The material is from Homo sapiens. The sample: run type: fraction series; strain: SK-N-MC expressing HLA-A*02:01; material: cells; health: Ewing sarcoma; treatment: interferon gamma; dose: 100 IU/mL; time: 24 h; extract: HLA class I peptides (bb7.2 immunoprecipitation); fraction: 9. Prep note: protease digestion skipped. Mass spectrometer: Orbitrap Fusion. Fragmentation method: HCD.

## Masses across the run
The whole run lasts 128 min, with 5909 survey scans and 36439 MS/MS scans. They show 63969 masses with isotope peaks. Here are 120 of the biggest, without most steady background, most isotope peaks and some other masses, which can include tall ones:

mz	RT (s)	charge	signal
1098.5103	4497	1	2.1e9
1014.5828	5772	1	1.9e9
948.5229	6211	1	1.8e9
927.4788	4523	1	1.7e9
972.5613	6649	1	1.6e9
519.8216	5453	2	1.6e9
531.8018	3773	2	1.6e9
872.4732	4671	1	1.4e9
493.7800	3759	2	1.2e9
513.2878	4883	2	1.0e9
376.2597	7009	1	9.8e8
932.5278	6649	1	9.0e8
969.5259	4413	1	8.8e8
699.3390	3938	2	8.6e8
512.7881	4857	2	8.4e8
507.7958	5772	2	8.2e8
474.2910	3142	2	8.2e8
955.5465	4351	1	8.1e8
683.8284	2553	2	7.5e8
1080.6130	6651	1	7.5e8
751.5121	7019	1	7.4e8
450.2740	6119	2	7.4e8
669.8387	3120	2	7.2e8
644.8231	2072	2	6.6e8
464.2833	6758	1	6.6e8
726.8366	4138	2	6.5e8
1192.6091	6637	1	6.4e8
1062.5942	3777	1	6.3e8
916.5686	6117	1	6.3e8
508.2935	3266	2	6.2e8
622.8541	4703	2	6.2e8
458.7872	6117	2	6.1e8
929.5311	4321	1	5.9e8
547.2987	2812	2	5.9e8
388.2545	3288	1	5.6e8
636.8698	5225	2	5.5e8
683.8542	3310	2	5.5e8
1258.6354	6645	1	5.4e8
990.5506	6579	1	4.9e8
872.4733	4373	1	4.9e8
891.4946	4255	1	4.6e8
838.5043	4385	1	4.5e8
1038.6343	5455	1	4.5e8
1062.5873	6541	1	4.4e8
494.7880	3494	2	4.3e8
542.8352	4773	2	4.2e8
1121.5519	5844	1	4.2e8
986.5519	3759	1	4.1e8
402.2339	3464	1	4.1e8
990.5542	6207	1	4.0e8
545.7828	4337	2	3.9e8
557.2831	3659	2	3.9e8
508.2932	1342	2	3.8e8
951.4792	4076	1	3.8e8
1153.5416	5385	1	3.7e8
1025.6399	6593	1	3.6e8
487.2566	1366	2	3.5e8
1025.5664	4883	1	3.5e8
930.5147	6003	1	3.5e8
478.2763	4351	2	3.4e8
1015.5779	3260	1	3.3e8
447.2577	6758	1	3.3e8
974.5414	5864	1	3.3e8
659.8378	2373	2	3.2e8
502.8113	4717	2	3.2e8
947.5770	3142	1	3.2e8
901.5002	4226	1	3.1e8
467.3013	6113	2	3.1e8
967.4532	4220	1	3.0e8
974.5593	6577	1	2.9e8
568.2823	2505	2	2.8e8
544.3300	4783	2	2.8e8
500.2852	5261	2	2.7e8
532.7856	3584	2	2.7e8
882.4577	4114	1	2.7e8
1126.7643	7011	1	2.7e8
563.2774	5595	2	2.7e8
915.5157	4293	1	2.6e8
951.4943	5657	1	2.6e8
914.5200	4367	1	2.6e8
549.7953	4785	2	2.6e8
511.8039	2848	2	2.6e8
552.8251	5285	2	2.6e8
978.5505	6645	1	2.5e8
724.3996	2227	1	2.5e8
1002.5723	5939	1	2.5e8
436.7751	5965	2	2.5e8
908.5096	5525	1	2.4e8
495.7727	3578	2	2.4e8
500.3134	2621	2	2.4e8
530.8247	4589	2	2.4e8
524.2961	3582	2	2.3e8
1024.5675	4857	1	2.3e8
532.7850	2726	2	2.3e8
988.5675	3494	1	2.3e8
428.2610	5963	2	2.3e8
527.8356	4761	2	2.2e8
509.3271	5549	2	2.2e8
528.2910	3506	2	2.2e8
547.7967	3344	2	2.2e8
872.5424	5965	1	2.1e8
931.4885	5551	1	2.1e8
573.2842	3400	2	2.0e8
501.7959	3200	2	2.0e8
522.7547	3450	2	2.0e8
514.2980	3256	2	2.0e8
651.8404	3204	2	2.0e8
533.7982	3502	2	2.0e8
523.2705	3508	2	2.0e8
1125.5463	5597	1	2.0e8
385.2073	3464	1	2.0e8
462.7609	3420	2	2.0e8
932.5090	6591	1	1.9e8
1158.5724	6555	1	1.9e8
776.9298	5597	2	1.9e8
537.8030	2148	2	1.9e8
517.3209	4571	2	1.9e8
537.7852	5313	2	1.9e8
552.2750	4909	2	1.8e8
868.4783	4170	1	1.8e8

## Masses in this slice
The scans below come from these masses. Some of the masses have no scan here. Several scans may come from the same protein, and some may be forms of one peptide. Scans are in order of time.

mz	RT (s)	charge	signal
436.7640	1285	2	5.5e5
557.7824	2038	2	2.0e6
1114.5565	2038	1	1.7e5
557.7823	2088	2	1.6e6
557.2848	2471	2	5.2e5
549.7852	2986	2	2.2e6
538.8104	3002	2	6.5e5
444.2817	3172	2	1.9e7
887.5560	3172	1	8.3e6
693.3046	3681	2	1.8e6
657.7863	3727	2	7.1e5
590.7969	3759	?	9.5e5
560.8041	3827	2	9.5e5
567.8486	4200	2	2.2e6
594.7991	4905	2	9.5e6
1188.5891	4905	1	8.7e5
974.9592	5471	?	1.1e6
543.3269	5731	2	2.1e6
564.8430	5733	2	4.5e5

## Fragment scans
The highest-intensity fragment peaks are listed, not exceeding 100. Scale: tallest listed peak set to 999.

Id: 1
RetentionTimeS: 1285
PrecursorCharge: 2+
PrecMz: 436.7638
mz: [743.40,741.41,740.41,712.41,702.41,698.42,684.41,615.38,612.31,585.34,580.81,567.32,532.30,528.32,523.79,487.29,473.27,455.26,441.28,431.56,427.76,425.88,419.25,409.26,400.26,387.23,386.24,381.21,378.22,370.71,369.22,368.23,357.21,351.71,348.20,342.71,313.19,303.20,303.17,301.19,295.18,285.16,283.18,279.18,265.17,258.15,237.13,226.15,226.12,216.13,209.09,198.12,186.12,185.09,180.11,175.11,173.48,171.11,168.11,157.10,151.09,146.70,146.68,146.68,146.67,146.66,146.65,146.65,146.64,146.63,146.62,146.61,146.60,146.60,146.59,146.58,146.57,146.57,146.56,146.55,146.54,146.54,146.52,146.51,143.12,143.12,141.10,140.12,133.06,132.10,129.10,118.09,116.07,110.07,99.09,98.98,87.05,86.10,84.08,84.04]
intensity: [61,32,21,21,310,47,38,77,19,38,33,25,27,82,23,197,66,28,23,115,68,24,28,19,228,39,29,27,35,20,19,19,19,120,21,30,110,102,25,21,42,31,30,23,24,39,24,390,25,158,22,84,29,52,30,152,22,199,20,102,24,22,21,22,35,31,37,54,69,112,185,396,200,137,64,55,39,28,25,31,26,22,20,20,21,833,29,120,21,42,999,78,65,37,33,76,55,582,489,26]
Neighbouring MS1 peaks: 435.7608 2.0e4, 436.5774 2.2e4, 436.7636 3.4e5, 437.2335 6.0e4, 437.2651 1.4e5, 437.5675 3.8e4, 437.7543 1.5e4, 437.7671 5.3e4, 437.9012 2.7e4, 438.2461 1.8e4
Annotated peaks: 118.09 y1, 175.11 y2, 303.20 y3, 400.26 y4, 487.29 y5, 615.38 y6, 702.41 y7, 351.71 y7^2, 171.11 b2, 258.15 b3, 386.24 b4, 473.27 b5, 698.42 b7, 378.22 b8^2, 157.10 y2-H2O, 684.41 y7-H2O, 342.71 y7-H2O^2, 368.23 b4-H2O, 455.26 b5-H2O, 143.12 a2, 427.76 parent-H2O^2, 283.18 internal-PKG, 285.16 internal-SKS-H2O, 295.18 internal-KSP-H2O, 303.17 internal-SKS, 313.19 internal-KSP, 441.28 internal-KSPK, 84.08 immonium K-NH3, 86.10 immonium L/I
Candidates:
* GLSKSPKGV, confident, 99%
From: Plakophilin-4 (PKP4, Q99569)

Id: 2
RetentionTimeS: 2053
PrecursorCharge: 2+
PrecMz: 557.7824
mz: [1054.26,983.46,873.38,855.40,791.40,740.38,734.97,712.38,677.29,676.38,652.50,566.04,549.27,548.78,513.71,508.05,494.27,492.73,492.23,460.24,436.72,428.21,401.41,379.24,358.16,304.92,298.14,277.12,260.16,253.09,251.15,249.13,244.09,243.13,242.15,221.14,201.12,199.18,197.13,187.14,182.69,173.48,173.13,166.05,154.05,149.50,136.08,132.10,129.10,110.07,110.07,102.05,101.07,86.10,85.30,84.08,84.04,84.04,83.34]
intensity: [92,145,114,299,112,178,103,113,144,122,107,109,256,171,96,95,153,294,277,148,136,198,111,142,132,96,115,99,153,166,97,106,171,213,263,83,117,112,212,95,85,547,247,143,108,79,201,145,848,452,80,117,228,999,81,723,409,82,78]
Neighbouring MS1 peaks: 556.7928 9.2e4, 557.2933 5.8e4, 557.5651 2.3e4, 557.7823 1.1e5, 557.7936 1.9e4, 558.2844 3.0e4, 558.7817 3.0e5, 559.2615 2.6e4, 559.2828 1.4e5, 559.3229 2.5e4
Annotated peaks: 132.10 y1, 260.16 y2, 873.38 y7, 379.24 b3, 494.27 b4, 740.38 b6, 855.40 b7, 428.21 b7^2, 983.46 b8, 492.23 b8^2, 242.15 y2-H2O, 243.13 y2-NH3, 358.16 y3-NH3, 791.40 b7-CH4SO, 712.38 a6, 548.78 parent-H2O^2, 549.27 parent-NH3^2, 84.04 immonium Q-NH3, 84.08 immonium K-NH3, 86.10 immonium L/I, 101.07 immonium Q, 110.07 immonium H, 492.73 b8^2+i
Candidates:
* KLHDM(+15.99)VDQL, confident, 99%
From: NBAS subunit of NRZ tethering complex (NBAS, A2RRP1)

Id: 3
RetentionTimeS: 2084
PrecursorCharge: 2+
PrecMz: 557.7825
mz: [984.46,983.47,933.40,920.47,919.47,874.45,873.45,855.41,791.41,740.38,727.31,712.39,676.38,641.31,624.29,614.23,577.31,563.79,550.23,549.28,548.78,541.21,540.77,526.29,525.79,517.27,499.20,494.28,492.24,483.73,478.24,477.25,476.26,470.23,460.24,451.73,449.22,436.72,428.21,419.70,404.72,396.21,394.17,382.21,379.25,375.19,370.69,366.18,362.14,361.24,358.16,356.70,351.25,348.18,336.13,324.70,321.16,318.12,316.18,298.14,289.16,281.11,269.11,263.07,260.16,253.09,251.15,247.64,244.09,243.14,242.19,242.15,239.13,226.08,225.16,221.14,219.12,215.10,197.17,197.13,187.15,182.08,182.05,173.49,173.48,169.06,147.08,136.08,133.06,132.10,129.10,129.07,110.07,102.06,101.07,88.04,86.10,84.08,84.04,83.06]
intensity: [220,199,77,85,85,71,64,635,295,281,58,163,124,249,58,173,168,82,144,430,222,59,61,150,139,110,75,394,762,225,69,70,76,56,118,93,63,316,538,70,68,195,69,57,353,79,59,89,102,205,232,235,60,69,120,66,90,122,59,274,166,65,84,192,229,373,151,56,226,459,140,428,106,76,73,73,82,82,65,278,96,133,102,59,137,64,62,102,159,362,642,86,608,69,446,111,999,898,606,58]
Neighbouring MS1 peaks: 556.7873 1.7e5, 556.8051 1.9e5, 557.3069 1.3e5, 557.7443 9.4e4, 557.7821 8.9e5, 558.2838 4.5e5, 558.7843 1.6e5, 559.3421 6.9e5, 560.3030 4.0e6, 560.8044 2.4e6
Same precursor as scan 2. Shared peaks include that scan's b4, b6, b7, b7^2, b8, b8^2, y1 and y2.
Annotated peaks: 132.10 y1, 260.16 y2, 375.19 y3, 242.19 b2, 379.25 b3, 494.28 b4, 247.64 b4^2, 641.31 b5, 321.16 b5^2, 740.38 b6, 370.69 b6^2, 855.41 b7, 428.21 b7^2, 983.47 b8, 492.24 b8^2, 242.15 y2-H2O, 243.14 y2-NH3, 358.16 y3-NH3, 225.16 b2-NH3, 361.24 b3-H2O, 476.26 b4-H2O, 477.25 b4-NH3, 239.13 b4-NH3^2, 577.31 b5-CH4SO, 624.29 b5-NH3, 676.38 b6-CH4SO, 791.41 b7-CH4SO, 919.47 b8-CH4SO, 483.73 b8-NH3^2, 351.25 a3, 712.39 a6, 525.79 parent-CH4SO^2, 548.78 parent-H2O^2, 215.10 internal-VD, 244.09 internal-DQ, 251.15 internal-LH, 253.09 internal-HD, 263.07 internal-DM(+15.99), 362.14 internal-DM(+15.99)V, 366.18 internal-LHD, 499.20 internal-HDM(+15.99)V, 84.04 immonium Q-NH3, 84.08 immonium K-NH3, 86.10 immonium L/I, 88.04 immonium D, 101.07 immonium Q, 110.07 immonium H, 526.29 parent-CH4SO^2+i, 920.47 b8-CH4SO+i, 984.46 b8+i
Candidates:
* KLHDM(+15.99)VDQL, confident, 99%
From: NBAS subunit of NRZ tethering complex (NBAS, A2RRP1)

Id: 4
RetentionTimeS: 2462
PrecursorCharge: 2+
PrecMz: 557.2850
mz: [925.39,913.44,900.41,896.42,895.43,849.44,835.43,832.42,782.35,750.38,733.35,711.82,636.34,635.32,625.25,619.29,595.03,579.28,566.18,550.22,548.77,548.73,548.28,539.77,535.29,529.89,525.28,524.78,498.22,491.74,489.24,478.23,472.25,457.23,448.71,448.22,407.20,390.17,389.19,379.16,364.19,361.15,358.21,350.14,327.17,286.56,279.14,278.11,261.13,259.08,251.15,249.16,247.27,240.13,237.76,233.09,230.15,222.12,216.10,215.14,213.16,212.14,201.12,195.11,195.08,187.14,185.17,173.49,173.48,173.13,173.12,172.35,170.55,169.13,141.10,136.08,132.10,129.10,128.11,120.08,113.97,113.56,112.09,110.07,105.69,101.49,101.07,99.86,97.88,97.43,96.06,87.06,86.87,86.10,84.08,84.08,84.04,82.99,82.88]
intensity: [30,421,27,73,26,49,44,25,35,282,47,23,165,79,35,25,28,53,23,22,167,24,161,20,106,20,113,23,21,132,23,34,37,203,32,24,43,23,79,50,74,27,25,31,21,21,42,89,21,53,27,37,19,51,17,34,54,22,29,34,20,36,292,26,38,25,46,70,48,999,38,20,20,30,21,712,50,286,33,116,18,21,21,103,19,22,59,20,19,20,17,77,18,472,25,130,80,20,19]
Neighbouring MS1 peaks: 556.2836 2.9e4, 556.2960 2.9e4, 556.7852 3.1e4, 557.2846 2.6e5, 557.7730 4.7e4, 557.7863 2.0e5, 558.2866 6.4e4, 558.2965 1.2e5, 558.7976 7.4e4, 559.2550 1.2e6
Annotated peaks: 132.10 y1, 279.14 y2, 407.20 y3, 535.29 y4, 636.34 y5, 750.38 y6, 913.44 y7, 457.23 y7^2, 201.12 b2, 364.19 b3, 478.23 b4, 579.28 b5, 835.43 b7, 491.74 b8^2, 215.14 y2-CH4SO, 261.13 y2-H2O, 389.19 y3-H2O, 390.17 y3-NH3, 733.35 y6-NH3, 849.44 y7-CH4SO, 895.43 y7-H2O, 896.42 y7-NH3, 448.22 y7-H2O^2, 448.71 y7-NH3^2, 173.13 a2, 525.28 parent-CH4SO^2, 548.28 parent-H2O^2, 548.77 parent-NH3^2, 212.14 internal-TK-H2O, 216.10 internal-NT, 230.15 internal-TK, 278.11 internal-YN, 358.21 internal-TKQ, 361.15 internal-YNT-H2O, 379.16 internal-YNT, 472.25 internal-NTKQ, 84.04 immonium Q-NH3, 84.08 immonium K-NH3, 86.10 immonium L/I, 87.06 immonium N, 101.07 immonium Q, 136.08 immonium Y
Candidates:
* SLYNTKQM(+15.99)L, confident, 99%
From: NBAS subunit of NRZ tethering complex (NBAS, A2RRP1)

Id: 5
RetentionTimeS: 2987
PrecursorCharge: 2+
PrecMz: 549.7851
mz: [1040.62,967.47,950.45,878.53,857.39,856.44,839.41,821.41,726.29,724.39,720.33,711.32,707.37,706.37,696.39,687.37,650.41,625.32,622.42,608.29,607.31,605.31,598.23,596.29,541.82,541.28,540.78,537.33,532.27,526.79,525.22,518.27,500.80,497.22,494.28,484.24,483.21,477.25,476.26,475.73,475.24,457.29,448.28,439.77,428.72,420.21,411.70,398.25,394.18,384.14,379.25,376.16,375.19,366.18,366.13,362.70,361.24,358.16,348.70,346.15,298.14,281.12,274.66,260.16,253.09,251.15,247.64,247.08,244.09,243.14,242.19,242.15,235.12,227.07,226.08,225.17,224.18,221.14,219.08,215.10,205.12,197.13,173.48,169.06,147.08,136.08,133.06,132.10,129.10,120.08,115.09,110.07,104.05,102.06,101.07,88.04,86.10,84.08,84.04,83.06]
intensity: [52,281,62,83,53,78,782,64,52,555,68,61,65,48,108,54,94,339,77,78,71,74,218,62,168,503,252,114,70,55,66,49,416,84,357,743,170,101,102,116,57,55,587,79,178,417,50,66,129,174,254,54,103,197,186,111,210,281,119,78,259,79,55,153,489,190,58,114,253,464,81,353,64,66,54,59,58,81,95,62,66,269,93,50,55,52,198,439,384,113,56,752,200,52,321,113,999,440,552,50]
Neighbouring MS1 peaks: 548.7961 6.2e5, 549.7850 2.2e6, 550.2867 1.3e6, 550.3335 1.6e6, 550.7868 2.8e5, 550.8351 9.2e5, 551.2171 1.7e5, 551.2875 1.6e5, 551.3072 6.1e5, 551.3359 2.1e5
Against scan 2, this peptide measures about 15.99 Da lighter. Recurring here: that scan's b3, b4, y1 and y2. Moved by the same mass, divided by the ion's charge: scan 2's b6 to 724.39, b7 to 839.41, b7^2 to 420.21, b8 to 967.47, b8^2 to 484.24.
Annotated peaks: 132.10 y1, 260.16 y2, 375.19 y3, 605.31 y5, 720.33 y6, 857.39 y7, 242.19 b2, 379.25 b3, 494.28 b4, 247.64 b4^2, 625.32 b5, 724.39 b6, 362.70 b6^2, 839.41 b7, 420.21 b7^2, 967.47 b8, 484.24 b8^2, 242.15 y2-H2O, 243.14 y2-NH3, 358.16 y3-NH3, 224.18 b2-H2O, 361.24 b3-H2O, 476.26 b4-H2O, 477.25 b4-NH3, 607.31 b5-H2O, 608.29 b5-NH3, 706.37 b6-H2O, 707.37 b6-NH3, 821.41 b7-H2O, 411.70 b7-NH3^2, 950.45 b8-NH3, 475.24 b8-H2O^2, 475.73 b8-NH3^2, 696.39 a6, 540.78 parent-H2O^2, 541.28 parent-NH3^2, 215.10 internal-VD, 219.08 internal-DM-CO, 244.09 internal-DQ, 247.08 internal-DM, 251.15 internal-LH, 253.09 internal-HD, 346.15 internal-DMV, 366.18 internal-LHD, 384.14 internal-HDM, 483.21 internal-HDMV, 497.22 internal-LHDM, 84.04 immonium Q-NH3, 84.08 immonium K-NH3, 86.10 immonium L/I, 88.04 immonium D, 101.07 immonium Q, 104.05 immonium M, 110.07 immonium H
Candidates:
* KLHDMVDQL, confident, 99%
From: NBAS subunit of NRZ tethering complex (NBAS, A2RRP1)

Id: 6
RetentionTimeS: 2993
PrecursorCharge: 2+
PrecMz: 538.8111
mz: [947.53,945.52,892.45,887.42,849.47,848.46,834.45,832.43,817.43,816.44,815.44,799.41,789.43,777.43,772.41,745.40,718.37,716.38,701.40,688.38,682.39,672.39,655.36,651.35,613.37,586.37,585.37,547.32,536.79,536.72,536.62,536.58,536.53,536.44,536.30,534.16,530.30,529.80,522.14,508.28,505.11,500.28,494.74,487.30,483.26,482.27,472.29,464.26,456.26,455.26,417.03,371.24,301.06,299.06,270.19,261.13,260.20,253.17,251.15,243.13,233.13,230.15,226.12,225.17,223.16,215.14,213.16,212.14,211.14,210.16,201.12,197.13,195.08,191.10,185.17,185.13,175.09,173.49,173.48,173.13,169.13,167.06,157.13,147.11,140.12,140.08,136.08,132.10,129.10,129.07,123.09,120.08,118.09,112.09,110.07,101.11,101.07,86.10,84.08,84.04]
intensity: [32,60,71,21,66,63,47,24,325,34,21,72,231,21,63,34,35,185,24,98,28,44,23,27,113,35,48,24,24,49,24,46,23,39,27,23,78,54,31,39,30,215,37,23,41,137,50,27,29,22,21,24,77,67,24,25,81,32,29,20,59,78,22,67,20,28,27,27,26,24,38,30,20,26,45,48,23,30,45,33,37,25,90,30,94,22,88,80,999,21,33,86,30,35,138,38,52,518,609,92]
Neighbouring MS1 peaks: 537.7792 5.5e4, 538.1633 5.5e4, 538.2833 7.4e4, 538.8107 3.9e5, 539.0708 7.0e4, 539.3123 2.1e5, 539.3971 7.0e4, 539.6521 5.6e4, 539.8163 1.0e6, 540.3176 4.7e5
Annotated peaks: 132.10 y1, 260.20 y2, 464.26 y4, 270.19 b2, 371.24 b3, 500.28 b4, 613.37 b5, 716.38 b6, 817.43 b7, 945.52 b8, 253.17 b2-NH3, 482.27 b4-H2O, 483.26 b4-NH3, 799.41 b7-H2O, 472.29 a4, 585.37 a5, 688.38 a6, 789.43 a7, 529.80 parent-H2O^2, 530.30 parent-NH3^2, 84.04 immonium E-H2O, 84.08 immonium K-NH3, 86.10 immonium L/I, 101.11 immonium K, 112.09 immonium R-NH3
Candidates:
* RLTEICTKI, confident, 99%
From: Mediator of RNA polymerase II transcription subunit 16 (MED16, Q9Y2X0)

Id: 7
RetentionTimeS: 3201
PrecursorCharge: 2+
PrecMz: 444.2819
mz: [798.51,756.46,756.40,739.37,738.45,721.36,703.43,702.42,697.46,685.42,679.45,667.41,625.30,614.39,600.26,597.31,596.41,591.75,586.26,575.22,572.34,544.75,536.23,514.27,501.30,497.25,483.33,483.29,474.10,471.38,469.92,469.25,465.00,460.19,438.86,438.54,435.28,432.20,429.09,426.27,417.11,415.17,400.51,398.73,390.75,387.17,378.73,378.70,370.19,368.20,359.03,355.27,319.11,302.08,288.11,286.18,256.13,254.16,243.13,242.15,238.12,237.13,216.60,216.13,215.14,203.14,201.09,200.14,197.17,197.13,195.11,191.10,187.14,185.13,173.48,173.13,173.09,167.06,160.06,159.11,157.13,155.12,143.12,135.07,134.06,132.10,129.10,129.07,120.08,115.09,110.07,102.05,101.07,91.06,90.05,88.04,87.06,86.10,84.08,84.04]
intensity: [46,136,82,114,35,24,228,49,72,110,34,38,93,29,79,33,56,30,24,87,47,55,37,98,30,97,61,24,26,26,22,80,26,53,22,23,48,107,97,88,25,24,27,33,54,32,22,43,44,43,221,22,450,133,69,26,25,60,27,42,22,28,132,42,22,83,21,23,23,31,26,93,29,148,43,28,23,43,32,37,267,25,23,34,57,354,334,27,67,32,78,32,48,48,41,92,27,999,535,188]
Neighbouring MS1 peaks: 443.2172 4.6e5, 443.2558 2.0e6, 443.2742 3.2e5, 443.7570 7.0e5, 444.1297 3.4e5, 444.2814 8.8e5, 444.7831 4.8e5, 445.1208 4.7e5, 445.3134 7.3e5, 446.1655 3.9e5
Annotated peaks: 90.05 y1, 191.10 y2, 355.27 b3, 483.33 b5, 596.41 b6, 697.46 b7, 798.51 b8, 173.09 y2-H2O, 679.45 b7-H2O, 390.75 b8-H2O^2, 435.28 parent-H2O^2, 84.08 immonium K-NH3, 86.10 immonium L/I
Candidates:
* KLLGAITTA, fairly confident, 95%
From: Protein diaphanous homolog 2 (DIAPH2, O60879)
Probably co-isolated: ALSKTIAAL, charge 2, m/z 444.28; its peaks: 132.10 y1, 185.13 b2, 203.14 y2, 501.30 b5, 614.39 b6, 685.42 b7, 703.43 y7, 756.46 b8

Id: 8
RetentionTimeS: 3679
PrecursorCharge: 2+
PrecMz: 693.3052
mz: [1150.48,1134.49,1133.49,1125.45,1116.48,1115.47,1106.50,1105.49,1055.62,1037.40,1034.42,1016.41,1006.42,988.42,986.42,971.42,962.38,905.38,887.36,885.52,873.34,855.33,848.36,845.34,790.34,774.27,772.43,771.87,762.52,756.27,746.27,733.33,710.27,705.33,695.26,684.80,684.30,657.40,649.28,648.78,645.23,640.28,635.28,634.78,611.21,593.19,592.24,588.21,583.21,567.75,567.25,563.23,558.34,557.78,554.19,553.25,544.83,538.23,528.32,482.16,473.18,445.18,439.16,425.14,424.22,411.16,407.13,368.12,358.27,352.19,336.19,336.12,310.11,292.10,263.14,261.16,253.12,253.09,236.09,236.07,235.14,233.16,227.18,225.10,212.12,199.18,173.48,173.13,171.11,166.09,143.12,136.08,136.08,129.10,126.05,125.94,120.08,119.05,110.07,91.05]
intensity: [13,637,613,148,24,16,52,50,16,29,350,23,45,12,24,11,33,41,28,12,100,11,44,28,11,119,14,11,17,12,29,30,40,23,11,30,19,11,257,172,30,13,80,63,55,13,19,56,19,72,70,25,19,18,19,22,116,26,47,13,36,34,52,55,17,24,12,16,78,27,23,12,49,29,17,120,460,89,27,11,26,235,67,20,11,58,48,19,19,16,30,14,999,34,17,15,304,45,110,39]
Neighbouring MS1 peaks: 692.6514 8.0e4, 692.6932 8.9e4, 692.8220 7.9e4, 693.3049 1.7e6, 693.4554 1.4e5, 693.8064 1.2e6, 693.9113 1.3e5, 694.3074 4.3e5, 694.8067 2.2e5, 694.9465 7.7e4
Annotated peaks: 253.12 y2, 352.19 y3, 962.38 y9, 1125.45 y10, 563.23 y10^2, 261.16 b2, 424.22 b3, 733.33 b6, 848.36 b7, 905.38 b8, 1034.42 b9, 1133.49 b10, 567.25 b10^2, 648.78 b11^2, 1016.41 b9-H2O, 1115.47 b10-H2O, 233.16 a2, 705.33 a6, 1006.42 a9, 1105.49 a10, 684.30 parent-H2O^2, 225.10 internal-DH-CO, 235.14 internal-VY-CO, 253.09 internal-DH, 263.14 internal-VY, 310.11 internal-GDH, 336.12 internal-YGD, 368.12 internal-DHD, 425.14 internal-GDHD, 439.16 internal-HDGE, 473.18 internal-YGDH, 110.07 immonium H, 120.08 immonium F, 136.08 immonium Y, 567.75 b10^2+i, 649.28 b11^2+i, 684.80 parent-H2O^2+i, 1106.50 a10+i, 1134.49 b10+i
Candidates:
* FLYGDHDGEVYA, confident, 99%
From: Structural maintenance of chromosomes flexible hinge domain-containing protein 1 (SMCHD1, A6NHR9)

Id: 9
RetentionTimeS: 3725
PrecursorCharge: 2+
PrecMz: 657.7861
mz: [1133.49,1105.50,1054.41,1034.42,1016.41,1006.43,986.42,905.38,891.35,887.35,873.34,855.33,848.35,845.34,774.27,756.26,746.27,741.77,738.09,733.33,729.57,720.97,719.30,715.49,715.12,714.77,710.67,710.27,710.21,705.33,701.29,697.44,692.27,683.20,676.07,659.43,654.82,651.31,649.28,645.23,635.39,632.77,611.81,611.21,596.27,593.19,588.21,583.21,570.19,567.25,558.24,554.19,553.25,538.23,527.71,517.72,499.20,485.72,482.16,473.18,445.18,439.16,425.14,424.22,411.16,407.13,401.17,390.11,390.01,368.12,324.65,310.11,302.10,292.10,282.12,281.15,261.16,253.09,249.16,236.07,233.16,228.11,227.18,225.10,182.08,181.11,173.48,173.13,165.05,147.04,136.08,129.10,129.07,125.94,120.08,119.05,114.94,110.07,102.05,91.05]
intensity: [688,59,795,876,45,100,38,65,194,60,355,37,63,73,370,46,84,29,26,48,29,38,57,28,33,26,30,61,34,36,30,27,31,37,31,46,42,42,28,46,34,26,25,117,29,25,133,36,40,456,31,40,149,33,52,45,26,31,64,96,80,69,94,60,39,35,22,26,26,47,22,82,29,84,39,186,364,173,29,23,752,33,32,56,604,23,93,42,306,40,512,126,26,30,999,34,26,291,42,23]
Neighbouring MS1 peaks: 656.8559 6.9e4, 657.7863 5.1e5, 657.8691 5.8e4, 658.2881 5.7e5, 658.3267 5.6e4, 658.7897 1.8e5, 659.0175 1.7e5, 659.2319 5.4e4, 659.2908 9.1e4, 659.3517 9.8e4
Against scan 8, this peptide measures about 71.04 Da lighter. Recurring here: that scan's b2, b3, b6, b7, b8, b9, b10 and b10^2. Moved by the same mass, divided by the ion's charge: that scan's y2 to 182.08 (y1 here), y3 to 281.15 (y2 here), y9 to 891.35 (y8 here), y10 to 1054.41 (y9 here), y10^2 to 527.71 (y9^2 here).
Annotated peaks: 182.08 y1, 281.15 y2, 719.30 y6, 891.35 y8, 1054.41 y9, 527.71 y9^2, 261.16 b2, 424.22 b3, 596.27 b5, 733.33 b6, 848.35 b7, 905.38 b8, 1034.42 b9, 517.72 b9^2, 1133.49 b10, 567.25 b10^2, 701.29 y6-H2O, 873.34 y8-H2O, 1016.41 b9-H2O, 558.24 b10-H2O^2, 233.16 a2, 705.33 a6, 1006.43 a9, 1105.50 a10, 225.10 internal-DH-CO, 253.09 internal-DH, 302.10 internal-DGE, 310.11 internal-GDH, 368.12 internal-DHD, 401.17 internal-DGEV, 425.14 internal-GDHD, 439.16 internal-HDGE, 473.18 internal-YGDH, 102.05 immonium E, 110.07 immonium H, 120.08 immonium F, 136.08 immonium Y
Candidates:
* FLYGDHDGEVY, confident, 99%
From: Structural maintenance of chromosomes flexible hinge domain-containing protein 1 (SMCHD1, A6NHR9)

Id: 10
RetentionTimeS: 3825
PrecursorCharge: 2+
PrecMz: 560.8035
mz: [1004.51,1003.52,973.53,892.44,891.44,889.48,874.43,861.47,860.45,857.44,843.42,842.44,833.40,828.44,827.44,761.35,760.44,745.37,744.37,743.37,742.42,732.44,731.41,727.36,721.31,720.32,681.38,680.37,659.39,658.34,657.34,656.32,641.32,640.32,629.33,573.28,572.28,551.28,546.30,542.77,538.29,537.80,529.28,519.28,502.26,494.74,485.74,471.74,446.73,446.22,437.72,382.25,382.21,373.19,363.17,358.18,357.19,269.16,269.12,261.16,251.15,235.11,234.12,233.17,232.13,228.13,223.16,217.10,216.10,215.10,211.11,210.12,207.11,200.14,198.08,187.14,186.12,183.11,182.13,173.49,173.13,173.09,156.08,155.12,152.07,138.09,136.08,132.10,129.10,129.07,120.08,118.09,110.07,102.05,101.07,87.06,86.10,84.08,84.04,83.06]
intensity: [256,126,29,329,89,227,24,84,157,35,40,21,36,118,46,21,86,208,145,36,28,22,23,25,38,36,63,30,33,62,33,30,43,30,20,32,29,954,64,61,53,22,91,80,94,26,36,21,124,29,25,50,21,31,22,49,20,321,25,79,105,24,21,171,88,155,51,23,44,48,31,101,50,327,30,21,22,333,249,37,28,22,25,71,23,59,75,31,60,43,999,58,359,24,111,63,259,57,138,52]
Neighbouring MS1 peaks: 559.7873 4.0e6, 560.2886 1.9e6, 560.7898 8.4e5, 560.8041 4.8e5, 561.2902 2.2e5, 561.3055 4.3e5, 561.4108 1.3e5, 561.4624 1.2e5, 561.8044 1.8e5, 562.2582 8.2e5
Annotated peaks: 118.09 y1, 232.13 y2, 731.41 y6, 860.45 y7, 973.53 y8, 261.16 b2, 546.30 b4, 659.39 b5, 760.44 b6, 889.48 b7, 1003.52 b8, 502.26 b8^2, 215.10 y2-NH3, 842.44 y7-H2O, 843.42 y7-NH3, 529.28 b4-NH3, 233.17 a2, 732.44 a6, 84.04 immonium E-H2O, 86.10 immonium L/I, 87.06 immonium N, 102.05 immonium E, 120.08 immonium F
Candidates:
* FLERITENV, confident, 99%
From: DNA repair and recombination protein RAD54B (RAD54B, Q9Y620)

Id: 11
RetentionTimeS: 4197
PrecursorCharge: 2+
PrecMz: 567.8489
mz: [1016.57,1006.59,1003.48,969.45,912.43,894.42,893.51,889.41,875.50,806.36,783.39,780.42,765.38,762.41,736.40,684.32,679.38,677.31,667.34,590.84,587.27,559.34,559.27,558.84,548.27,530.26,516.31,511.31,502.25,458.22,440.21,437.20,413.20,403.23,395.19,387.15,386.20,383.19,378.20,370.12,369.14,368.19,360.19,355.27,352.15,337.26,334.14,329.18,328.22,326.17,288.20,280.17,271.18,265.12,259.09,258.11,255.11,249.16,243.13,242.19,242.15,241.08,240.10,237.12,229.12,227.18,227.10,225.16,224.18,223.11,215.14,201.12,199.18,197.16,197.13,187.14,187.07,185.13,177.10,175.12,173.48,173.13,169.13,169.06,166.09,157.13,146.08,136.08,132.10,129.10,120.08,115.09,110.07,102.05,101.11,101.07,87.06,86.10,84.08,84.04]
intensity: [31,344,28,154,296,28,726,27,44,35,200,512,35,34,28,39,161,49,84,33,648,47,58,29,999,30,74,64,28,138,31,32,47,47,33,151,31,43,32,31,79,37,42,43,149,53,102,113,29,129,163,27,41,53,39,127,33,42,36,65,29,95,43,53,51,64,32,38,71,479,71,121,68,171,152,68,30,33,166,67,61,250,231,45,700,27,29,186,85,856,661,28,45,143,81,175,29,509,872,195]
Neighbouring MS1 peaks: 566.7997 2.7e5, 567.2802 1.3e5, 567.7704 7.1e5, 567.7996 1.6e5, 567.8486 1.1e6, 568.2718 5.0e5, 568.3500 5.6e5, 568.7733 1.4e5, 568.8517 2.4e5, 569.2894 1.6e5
Annotated peaks: 132.10 y1, 288.20 y2, 403.23 y3, 516.31 y4, 679.38 y5, 780.42 y6, 893.51 y7, 1006.59 y8, 242.19 b2, 355.27 b3, 271.18 y2-NH3, 386.20 y3-NH3, 762.41 y6-H2O, 875.50 y7-H2O, 224.18 b2-H2O, 225.16 b2-NH3, 337.26 b3-H2O, 101.11 a1, 558.84 parent-H2O^2, 559.34 parent-NH3^2, 328.22 internal-LLT, 360.19 internal-LTY-H2O, 378.20 internal-LTY, 84.08 immonium K-NH3, 86.10 immonium L/I, 136.08 immonium Y
Candidates:
* KLLTYLDRL, confident, 99%
From: NBAS subunit of NRZ tethering complex (NBAS, A2RRP1)
Probably co-isolated: SLQEEPVEGF, charge 2, m/z 567.77; its peaks: 166.09 y1, 201.12 b2, 223.11 y2, 329.18 b3, 352.15 y3, 458.22 b4, 548.27 y5, 587.27 b5, 677.31 y6, 684.32 b6, 783.39 b7, 806.36 y7, 912.43 b8, 969.45 b9

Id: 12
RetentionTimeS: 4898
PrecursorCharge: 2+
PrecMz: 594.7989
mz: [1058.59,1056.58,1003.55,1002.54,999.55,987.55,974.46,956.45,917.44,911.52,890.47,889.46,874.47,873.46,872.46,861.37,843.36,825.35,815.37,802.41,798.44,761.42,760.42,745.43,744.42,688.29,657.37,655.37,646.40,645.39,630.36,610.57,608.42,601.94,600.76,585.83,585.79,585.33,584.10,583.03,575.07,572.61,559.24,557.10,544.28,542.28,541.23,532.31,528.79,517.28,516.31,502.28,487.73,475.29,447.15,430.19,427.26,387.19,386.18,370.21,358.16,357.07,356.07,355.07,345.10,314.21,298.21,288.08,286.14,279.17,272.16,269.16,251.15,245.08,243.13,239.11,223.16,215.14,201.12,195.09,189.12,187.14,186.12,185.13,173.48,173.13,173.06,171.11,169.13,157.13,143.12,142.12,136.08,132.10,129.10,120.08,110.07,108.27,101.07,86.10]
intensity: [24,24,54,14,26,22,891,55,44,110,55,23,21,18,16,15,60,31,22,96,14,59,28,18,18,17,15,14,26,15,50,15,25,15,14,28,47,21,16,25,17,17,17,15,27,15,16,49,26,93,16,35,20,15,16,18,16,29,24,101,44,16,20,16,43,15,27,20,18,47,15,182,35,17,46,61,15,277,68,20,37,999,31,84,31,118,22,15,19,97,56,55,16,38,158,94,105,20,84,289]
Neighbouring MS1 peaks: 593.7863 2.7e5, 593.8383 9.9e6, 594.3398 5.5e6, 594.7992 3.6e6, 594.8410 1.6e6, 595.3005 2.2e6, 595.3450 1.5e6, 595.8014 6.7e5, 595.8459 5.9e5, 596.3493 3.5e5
Annotated peaks: 132.10 y1, 269.16 y2, 370.21 y3, 517.28 y4, 630.36 y5, 802.41 y7, 917.44 y8, 974.46 y9, 487.73 y9^2, 544.28 y10^2, 215.14 b2, 272.16 b3, 387.19 b4, 559.24 b6, 251.15 y2-H2O, 956.45 y9-H2O, 541.23 b6-H2O, 187.14 a2, 585.79 parent-H2O^2, 143.12 internal-IG-CO, 171.11 internal-IG, 173.06 internal-GD, 239.11 internal-TH, 286.14 internal-IGD, 288.08 internal-DGD, 345.10 internal-GDGD, 386.18 internal-FTH, 86.10 immonium L/I, 110.07 immonium H, 120.08 immonium F
Candidates:
* TIGDGDIFTHL, confident, 99%
From: Zinc finger protein 484 (ZNF484, Q5JVG2)
Probably co-isolated: ALLEDLGKASGL, charge 2, m/z 593.84; its peaks: 185.13 b2, 189.12 y2, 298.21 b3, 427.26 b4, 475.29 y5, 532.31 y6, 542.28 b5, 645.39 y7, 655.37 b6, 760.42 y8, 889.46 y9, 911.52 b9, 1002.54 y10

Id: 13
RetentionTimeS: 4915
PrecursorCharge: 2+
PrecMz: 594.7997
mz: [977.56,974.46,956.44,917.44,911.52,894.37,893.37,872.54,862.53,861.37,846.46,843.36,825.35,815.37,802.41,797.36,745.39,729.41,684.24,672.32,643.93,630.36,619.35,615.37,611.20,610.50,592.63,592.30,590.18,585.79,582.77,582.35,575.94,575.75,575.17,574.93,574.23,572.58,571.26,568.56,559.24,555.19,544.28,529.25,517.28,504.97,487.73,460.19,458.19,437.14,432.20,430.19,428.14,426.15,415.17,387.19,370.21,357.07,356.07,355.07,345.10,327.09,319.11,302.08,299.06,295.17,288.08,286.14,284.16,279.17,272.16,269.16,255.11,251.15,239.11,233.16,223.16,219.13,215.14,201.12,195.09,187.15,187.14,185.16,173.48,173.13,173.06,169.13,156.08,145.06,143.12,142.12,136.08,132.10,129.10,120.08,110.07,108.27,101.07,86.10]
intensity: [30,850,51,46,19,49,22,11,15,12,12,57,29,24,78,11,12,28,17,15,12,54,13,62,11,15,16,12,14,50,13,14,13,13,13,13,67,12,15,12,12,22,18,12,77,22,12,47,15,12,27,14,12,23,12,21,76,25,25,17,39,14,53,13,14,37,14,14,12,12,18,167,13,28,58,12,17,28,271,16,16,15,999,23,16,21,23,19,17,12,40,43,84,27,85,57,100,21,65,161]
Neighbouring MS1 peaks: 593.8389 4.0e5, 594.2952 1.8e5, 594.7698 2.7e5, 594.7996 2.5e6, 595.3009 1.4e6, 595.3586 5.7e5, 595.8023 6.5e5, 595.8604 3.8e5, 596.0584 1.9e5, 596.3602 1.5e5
Same precursor as scan 12 and at about the same time. The peaks in common include that scan's y3, y4, y5, y7, y8, y9, y9^2 and y10^2.
Annotated peaks: 132.10 y1, 269.16 y2, 370.21 y3, 517.28 y4, 630.36 y5, 745.39 y6, 802.41 y7, 917.44 y8, 974.46 y9, 487.73 y9^2, 544.28 y10^2, 215.14 b2, 272.16 b3, 387.19 b4, 559.24 b6, 672.32 b7, 529.25 b10^2, 251.15 y2-H2O, 956.44 y9-H2O, 187.14 a2, 585.79 parent-H2O^2, 145.06 internal-GD-CO, 173.06 internal-GD, 239.11 internal-TH, 286.14 internal-IGD, 288.08 internal-DGD, 345.10 internal-GDGD, 86.10 immonium L/I, 110.07 immonium H, 120.08 immonium F
Candidates:
* TIGDGDIFTHL, confident, 99%
From: Zinc finger protein 484 (ZNF484, Q5JVG2)

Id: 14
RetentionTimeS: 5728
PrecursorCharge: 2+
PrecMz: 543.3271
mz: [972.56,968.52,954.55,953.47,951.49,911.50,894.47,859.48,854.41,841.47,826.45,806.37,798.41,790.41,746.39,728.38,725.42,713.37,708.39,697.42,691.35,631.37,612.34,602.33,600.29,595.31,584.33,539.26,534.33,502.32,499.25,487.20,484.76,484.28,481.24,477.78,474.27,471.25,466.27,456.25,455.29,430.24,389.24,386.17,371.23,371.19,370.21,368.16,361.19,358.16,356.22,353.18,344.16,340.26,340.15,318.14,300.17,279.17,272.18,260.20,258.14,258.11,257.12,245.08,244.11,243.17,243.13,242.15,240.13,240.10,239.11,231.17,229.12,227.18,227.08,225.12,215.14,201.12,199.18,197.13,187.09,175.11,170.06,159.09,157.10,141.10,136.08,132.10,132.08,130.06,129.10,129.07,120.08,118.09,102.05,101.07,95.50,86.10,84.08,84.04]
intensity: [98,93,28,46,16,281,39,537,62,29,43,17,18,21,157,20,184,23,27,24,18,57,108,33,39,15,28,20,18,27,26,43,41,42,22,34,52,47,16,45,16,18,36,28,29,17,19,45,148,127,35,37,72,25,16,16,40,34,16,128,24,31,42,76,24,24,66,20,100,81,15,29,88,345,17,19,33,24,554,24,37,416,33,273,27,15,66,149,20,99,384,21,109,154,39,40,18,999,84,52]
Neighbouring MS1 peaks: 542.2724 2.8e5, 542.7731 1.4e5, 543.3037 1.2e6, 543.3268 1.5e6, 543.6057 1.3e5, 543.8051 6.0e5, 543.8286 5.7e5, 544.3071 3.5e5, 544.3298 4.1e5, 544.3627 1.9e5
Annotated peaks: 132.10 y1, 260.20 y2, 389.24 y3, 502.32 y4, 631.37 y5, 746.39 y6, 859.48 y7, 430.24 y7^2, 972.56 y8, 227.18 b2, 340.26 b3, 455.29 b4, 584.33 b5, 697.42 b6, 826.45 b7, 954.55 b8, 477.78 b8^2, 243.17 y2-NH3, 371.23 y3-H2O, 728.38 y6-H2O, 841.47 y7-H2O, 199.18 a2, 534.33 parent-H2O^2, 201.12 internal-LD-CO, 215.14 internal-EL-CO, 225.12 internal-EL-H2O, 229.12 internal-LD, 240.13 internal-EK-H2O, 243.13 internal-EL, 245.08 internal-DE, 258.14 internal-EK, 340.15 internal-LDE-H2O, 358.16 internal-LDE, 471.25 internal-LLDE, 487.20 internal-DELE, 84.04 immonium E-H2O, 84.08 immonium K-NH3, 86.10 immonium L/I, 102.05 immonium E
Candidates:
* LLLDELEKL, confident, 99%
From: Protein diaphanous homolog 2 (DIAPH2, O60879)
Probably co-isolated: LLEQQLWGV, charge 2, m/z 543.30; its peaks: 118.09 y1, 175.11 y2, 356.22 b3, 361.19 y3, 474.27 y4, 484.28 b4, 602.33 y5, 612.34 b5, 725.42 b6, 911.50 b7, 968.52 b8

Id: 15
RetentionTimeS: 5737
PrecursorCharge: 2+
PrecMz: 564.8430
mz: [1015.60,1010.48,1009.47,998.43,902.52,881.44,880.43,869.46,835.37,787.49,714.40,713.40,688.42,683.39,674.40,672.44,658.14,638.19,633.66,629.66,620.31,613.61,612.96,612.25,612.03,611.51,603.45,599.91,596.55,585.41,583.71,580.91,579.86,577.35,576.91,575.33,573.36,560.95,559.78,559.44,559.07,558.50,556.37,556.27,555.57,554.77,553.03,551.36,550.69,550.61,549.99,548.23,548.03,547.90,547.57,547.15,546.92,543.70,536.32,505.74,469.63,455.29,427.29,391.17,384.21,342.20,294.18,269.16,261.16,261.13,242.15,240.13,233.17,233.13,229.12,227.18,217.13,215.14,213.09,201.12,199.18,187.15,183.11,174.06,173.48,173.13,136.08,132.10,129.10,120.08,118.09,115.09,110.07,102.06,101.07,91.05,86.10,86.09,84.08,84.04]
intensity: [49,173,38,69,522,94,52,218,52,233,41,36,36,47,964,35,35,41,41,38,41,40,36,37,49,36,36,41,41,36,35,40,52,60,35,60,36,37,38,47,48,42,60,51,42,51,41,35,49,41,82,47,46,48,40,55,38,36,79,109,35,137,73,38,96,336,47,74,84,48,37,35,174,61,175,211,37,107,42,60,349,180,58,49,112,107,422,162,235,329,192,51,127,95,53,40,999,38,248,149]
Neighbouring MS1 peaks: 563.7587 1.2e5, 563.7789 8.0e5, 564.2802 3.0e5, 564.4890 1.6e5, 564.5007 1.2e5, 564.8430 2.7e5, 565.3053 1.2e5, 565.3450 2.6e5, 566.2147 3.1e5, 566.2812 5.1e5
Annotated peaks: 118.09 y1, 577.35 y5, 674.40 y6, 787.49 y7, 902.52 y8, 1015.60 y9, 227.18 b2, 342.20 b3, 455.29 b4, 199.18 a2, 427.29 a4, 201.12 internal-LD-CO, 229.12 internal-LD, 86.10 immonium L/I, 120.08 immonium F
Candidates:
* LLDLPFRVGV, confident, 98%
From: Structural maintenance of chromosomes flexible hinge domain-containing protein 1 (SMCHD1, A6NHR9)

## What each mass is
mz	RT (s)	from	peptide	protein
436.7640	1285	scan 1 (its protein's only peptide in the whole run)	GLSKSPKGV	PKP4 (rests on one peptide)
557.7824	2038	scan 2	KLHDM(+15.99)VDQL	NBAS
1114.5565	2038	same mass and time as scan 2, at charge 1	KLHDM(+15.99)VDQL	NBAS
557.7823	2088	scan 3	KLHDM(+15.99)VDQL	NBAS
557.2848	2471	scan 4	SLYNTKQM(+15.99)L	NBAS
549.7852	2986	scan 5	KLHDMVDQL	NBAS
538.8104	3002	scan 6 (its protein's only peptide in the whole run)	RLTEICTKI	MED16 (rests on one peptide)
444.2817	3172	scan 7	KLLGAITTA	DIAPH2
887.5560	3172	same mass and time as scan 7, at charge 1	KLLGAITTA	DIAPH2
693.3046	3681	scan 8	FLYGDHDGEVYA	SMCHD1
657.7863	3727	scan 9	FLYGDHDGEVY	SMCHD1
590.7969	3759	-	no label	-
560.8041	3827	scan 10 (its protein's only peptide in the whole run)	FLERITENV	RAD54B (rests on one peptide)
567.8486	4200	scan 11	KLLTYLDRL	NBAS
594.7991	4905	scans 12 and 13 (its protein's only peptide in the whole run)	TIGDGDIFTHL	ZNF484 (rests on one peptide)
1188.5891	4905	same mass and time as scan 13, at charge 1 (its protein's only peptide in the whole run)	TIGDGDIFTHL	ZNF484 (rests on one peptide)
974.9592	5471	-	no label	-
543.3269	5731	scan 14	LLLDELEKL	DIAPH2
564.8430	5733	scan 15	LLDLPFRVGV	SMCHD1

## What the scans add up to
- Scans 2, 3, 4, 5 and 11: 3 peptides of NBAS subunit of NRZ tethering complex (NBAS, A2RRP1). These scans cover residues 687-695, 1032-1040 and 2226-2234 of its 2371 residues.
- Scans 7 and 14: 2 peptides of Protein diaphanous homolog 2 (DIAPH2, O60879). These scans cover residues 208-216 and 293-301 of its 1101 residues.
- Scans 8, 9 and 15: 3 peptides of Structural maintenance of chromosomes flexible hinge domain-containing protein 1 (SMCHD1, A6NHR9). These scans cover residues 632-643 and 830-839 of its 2005 residues.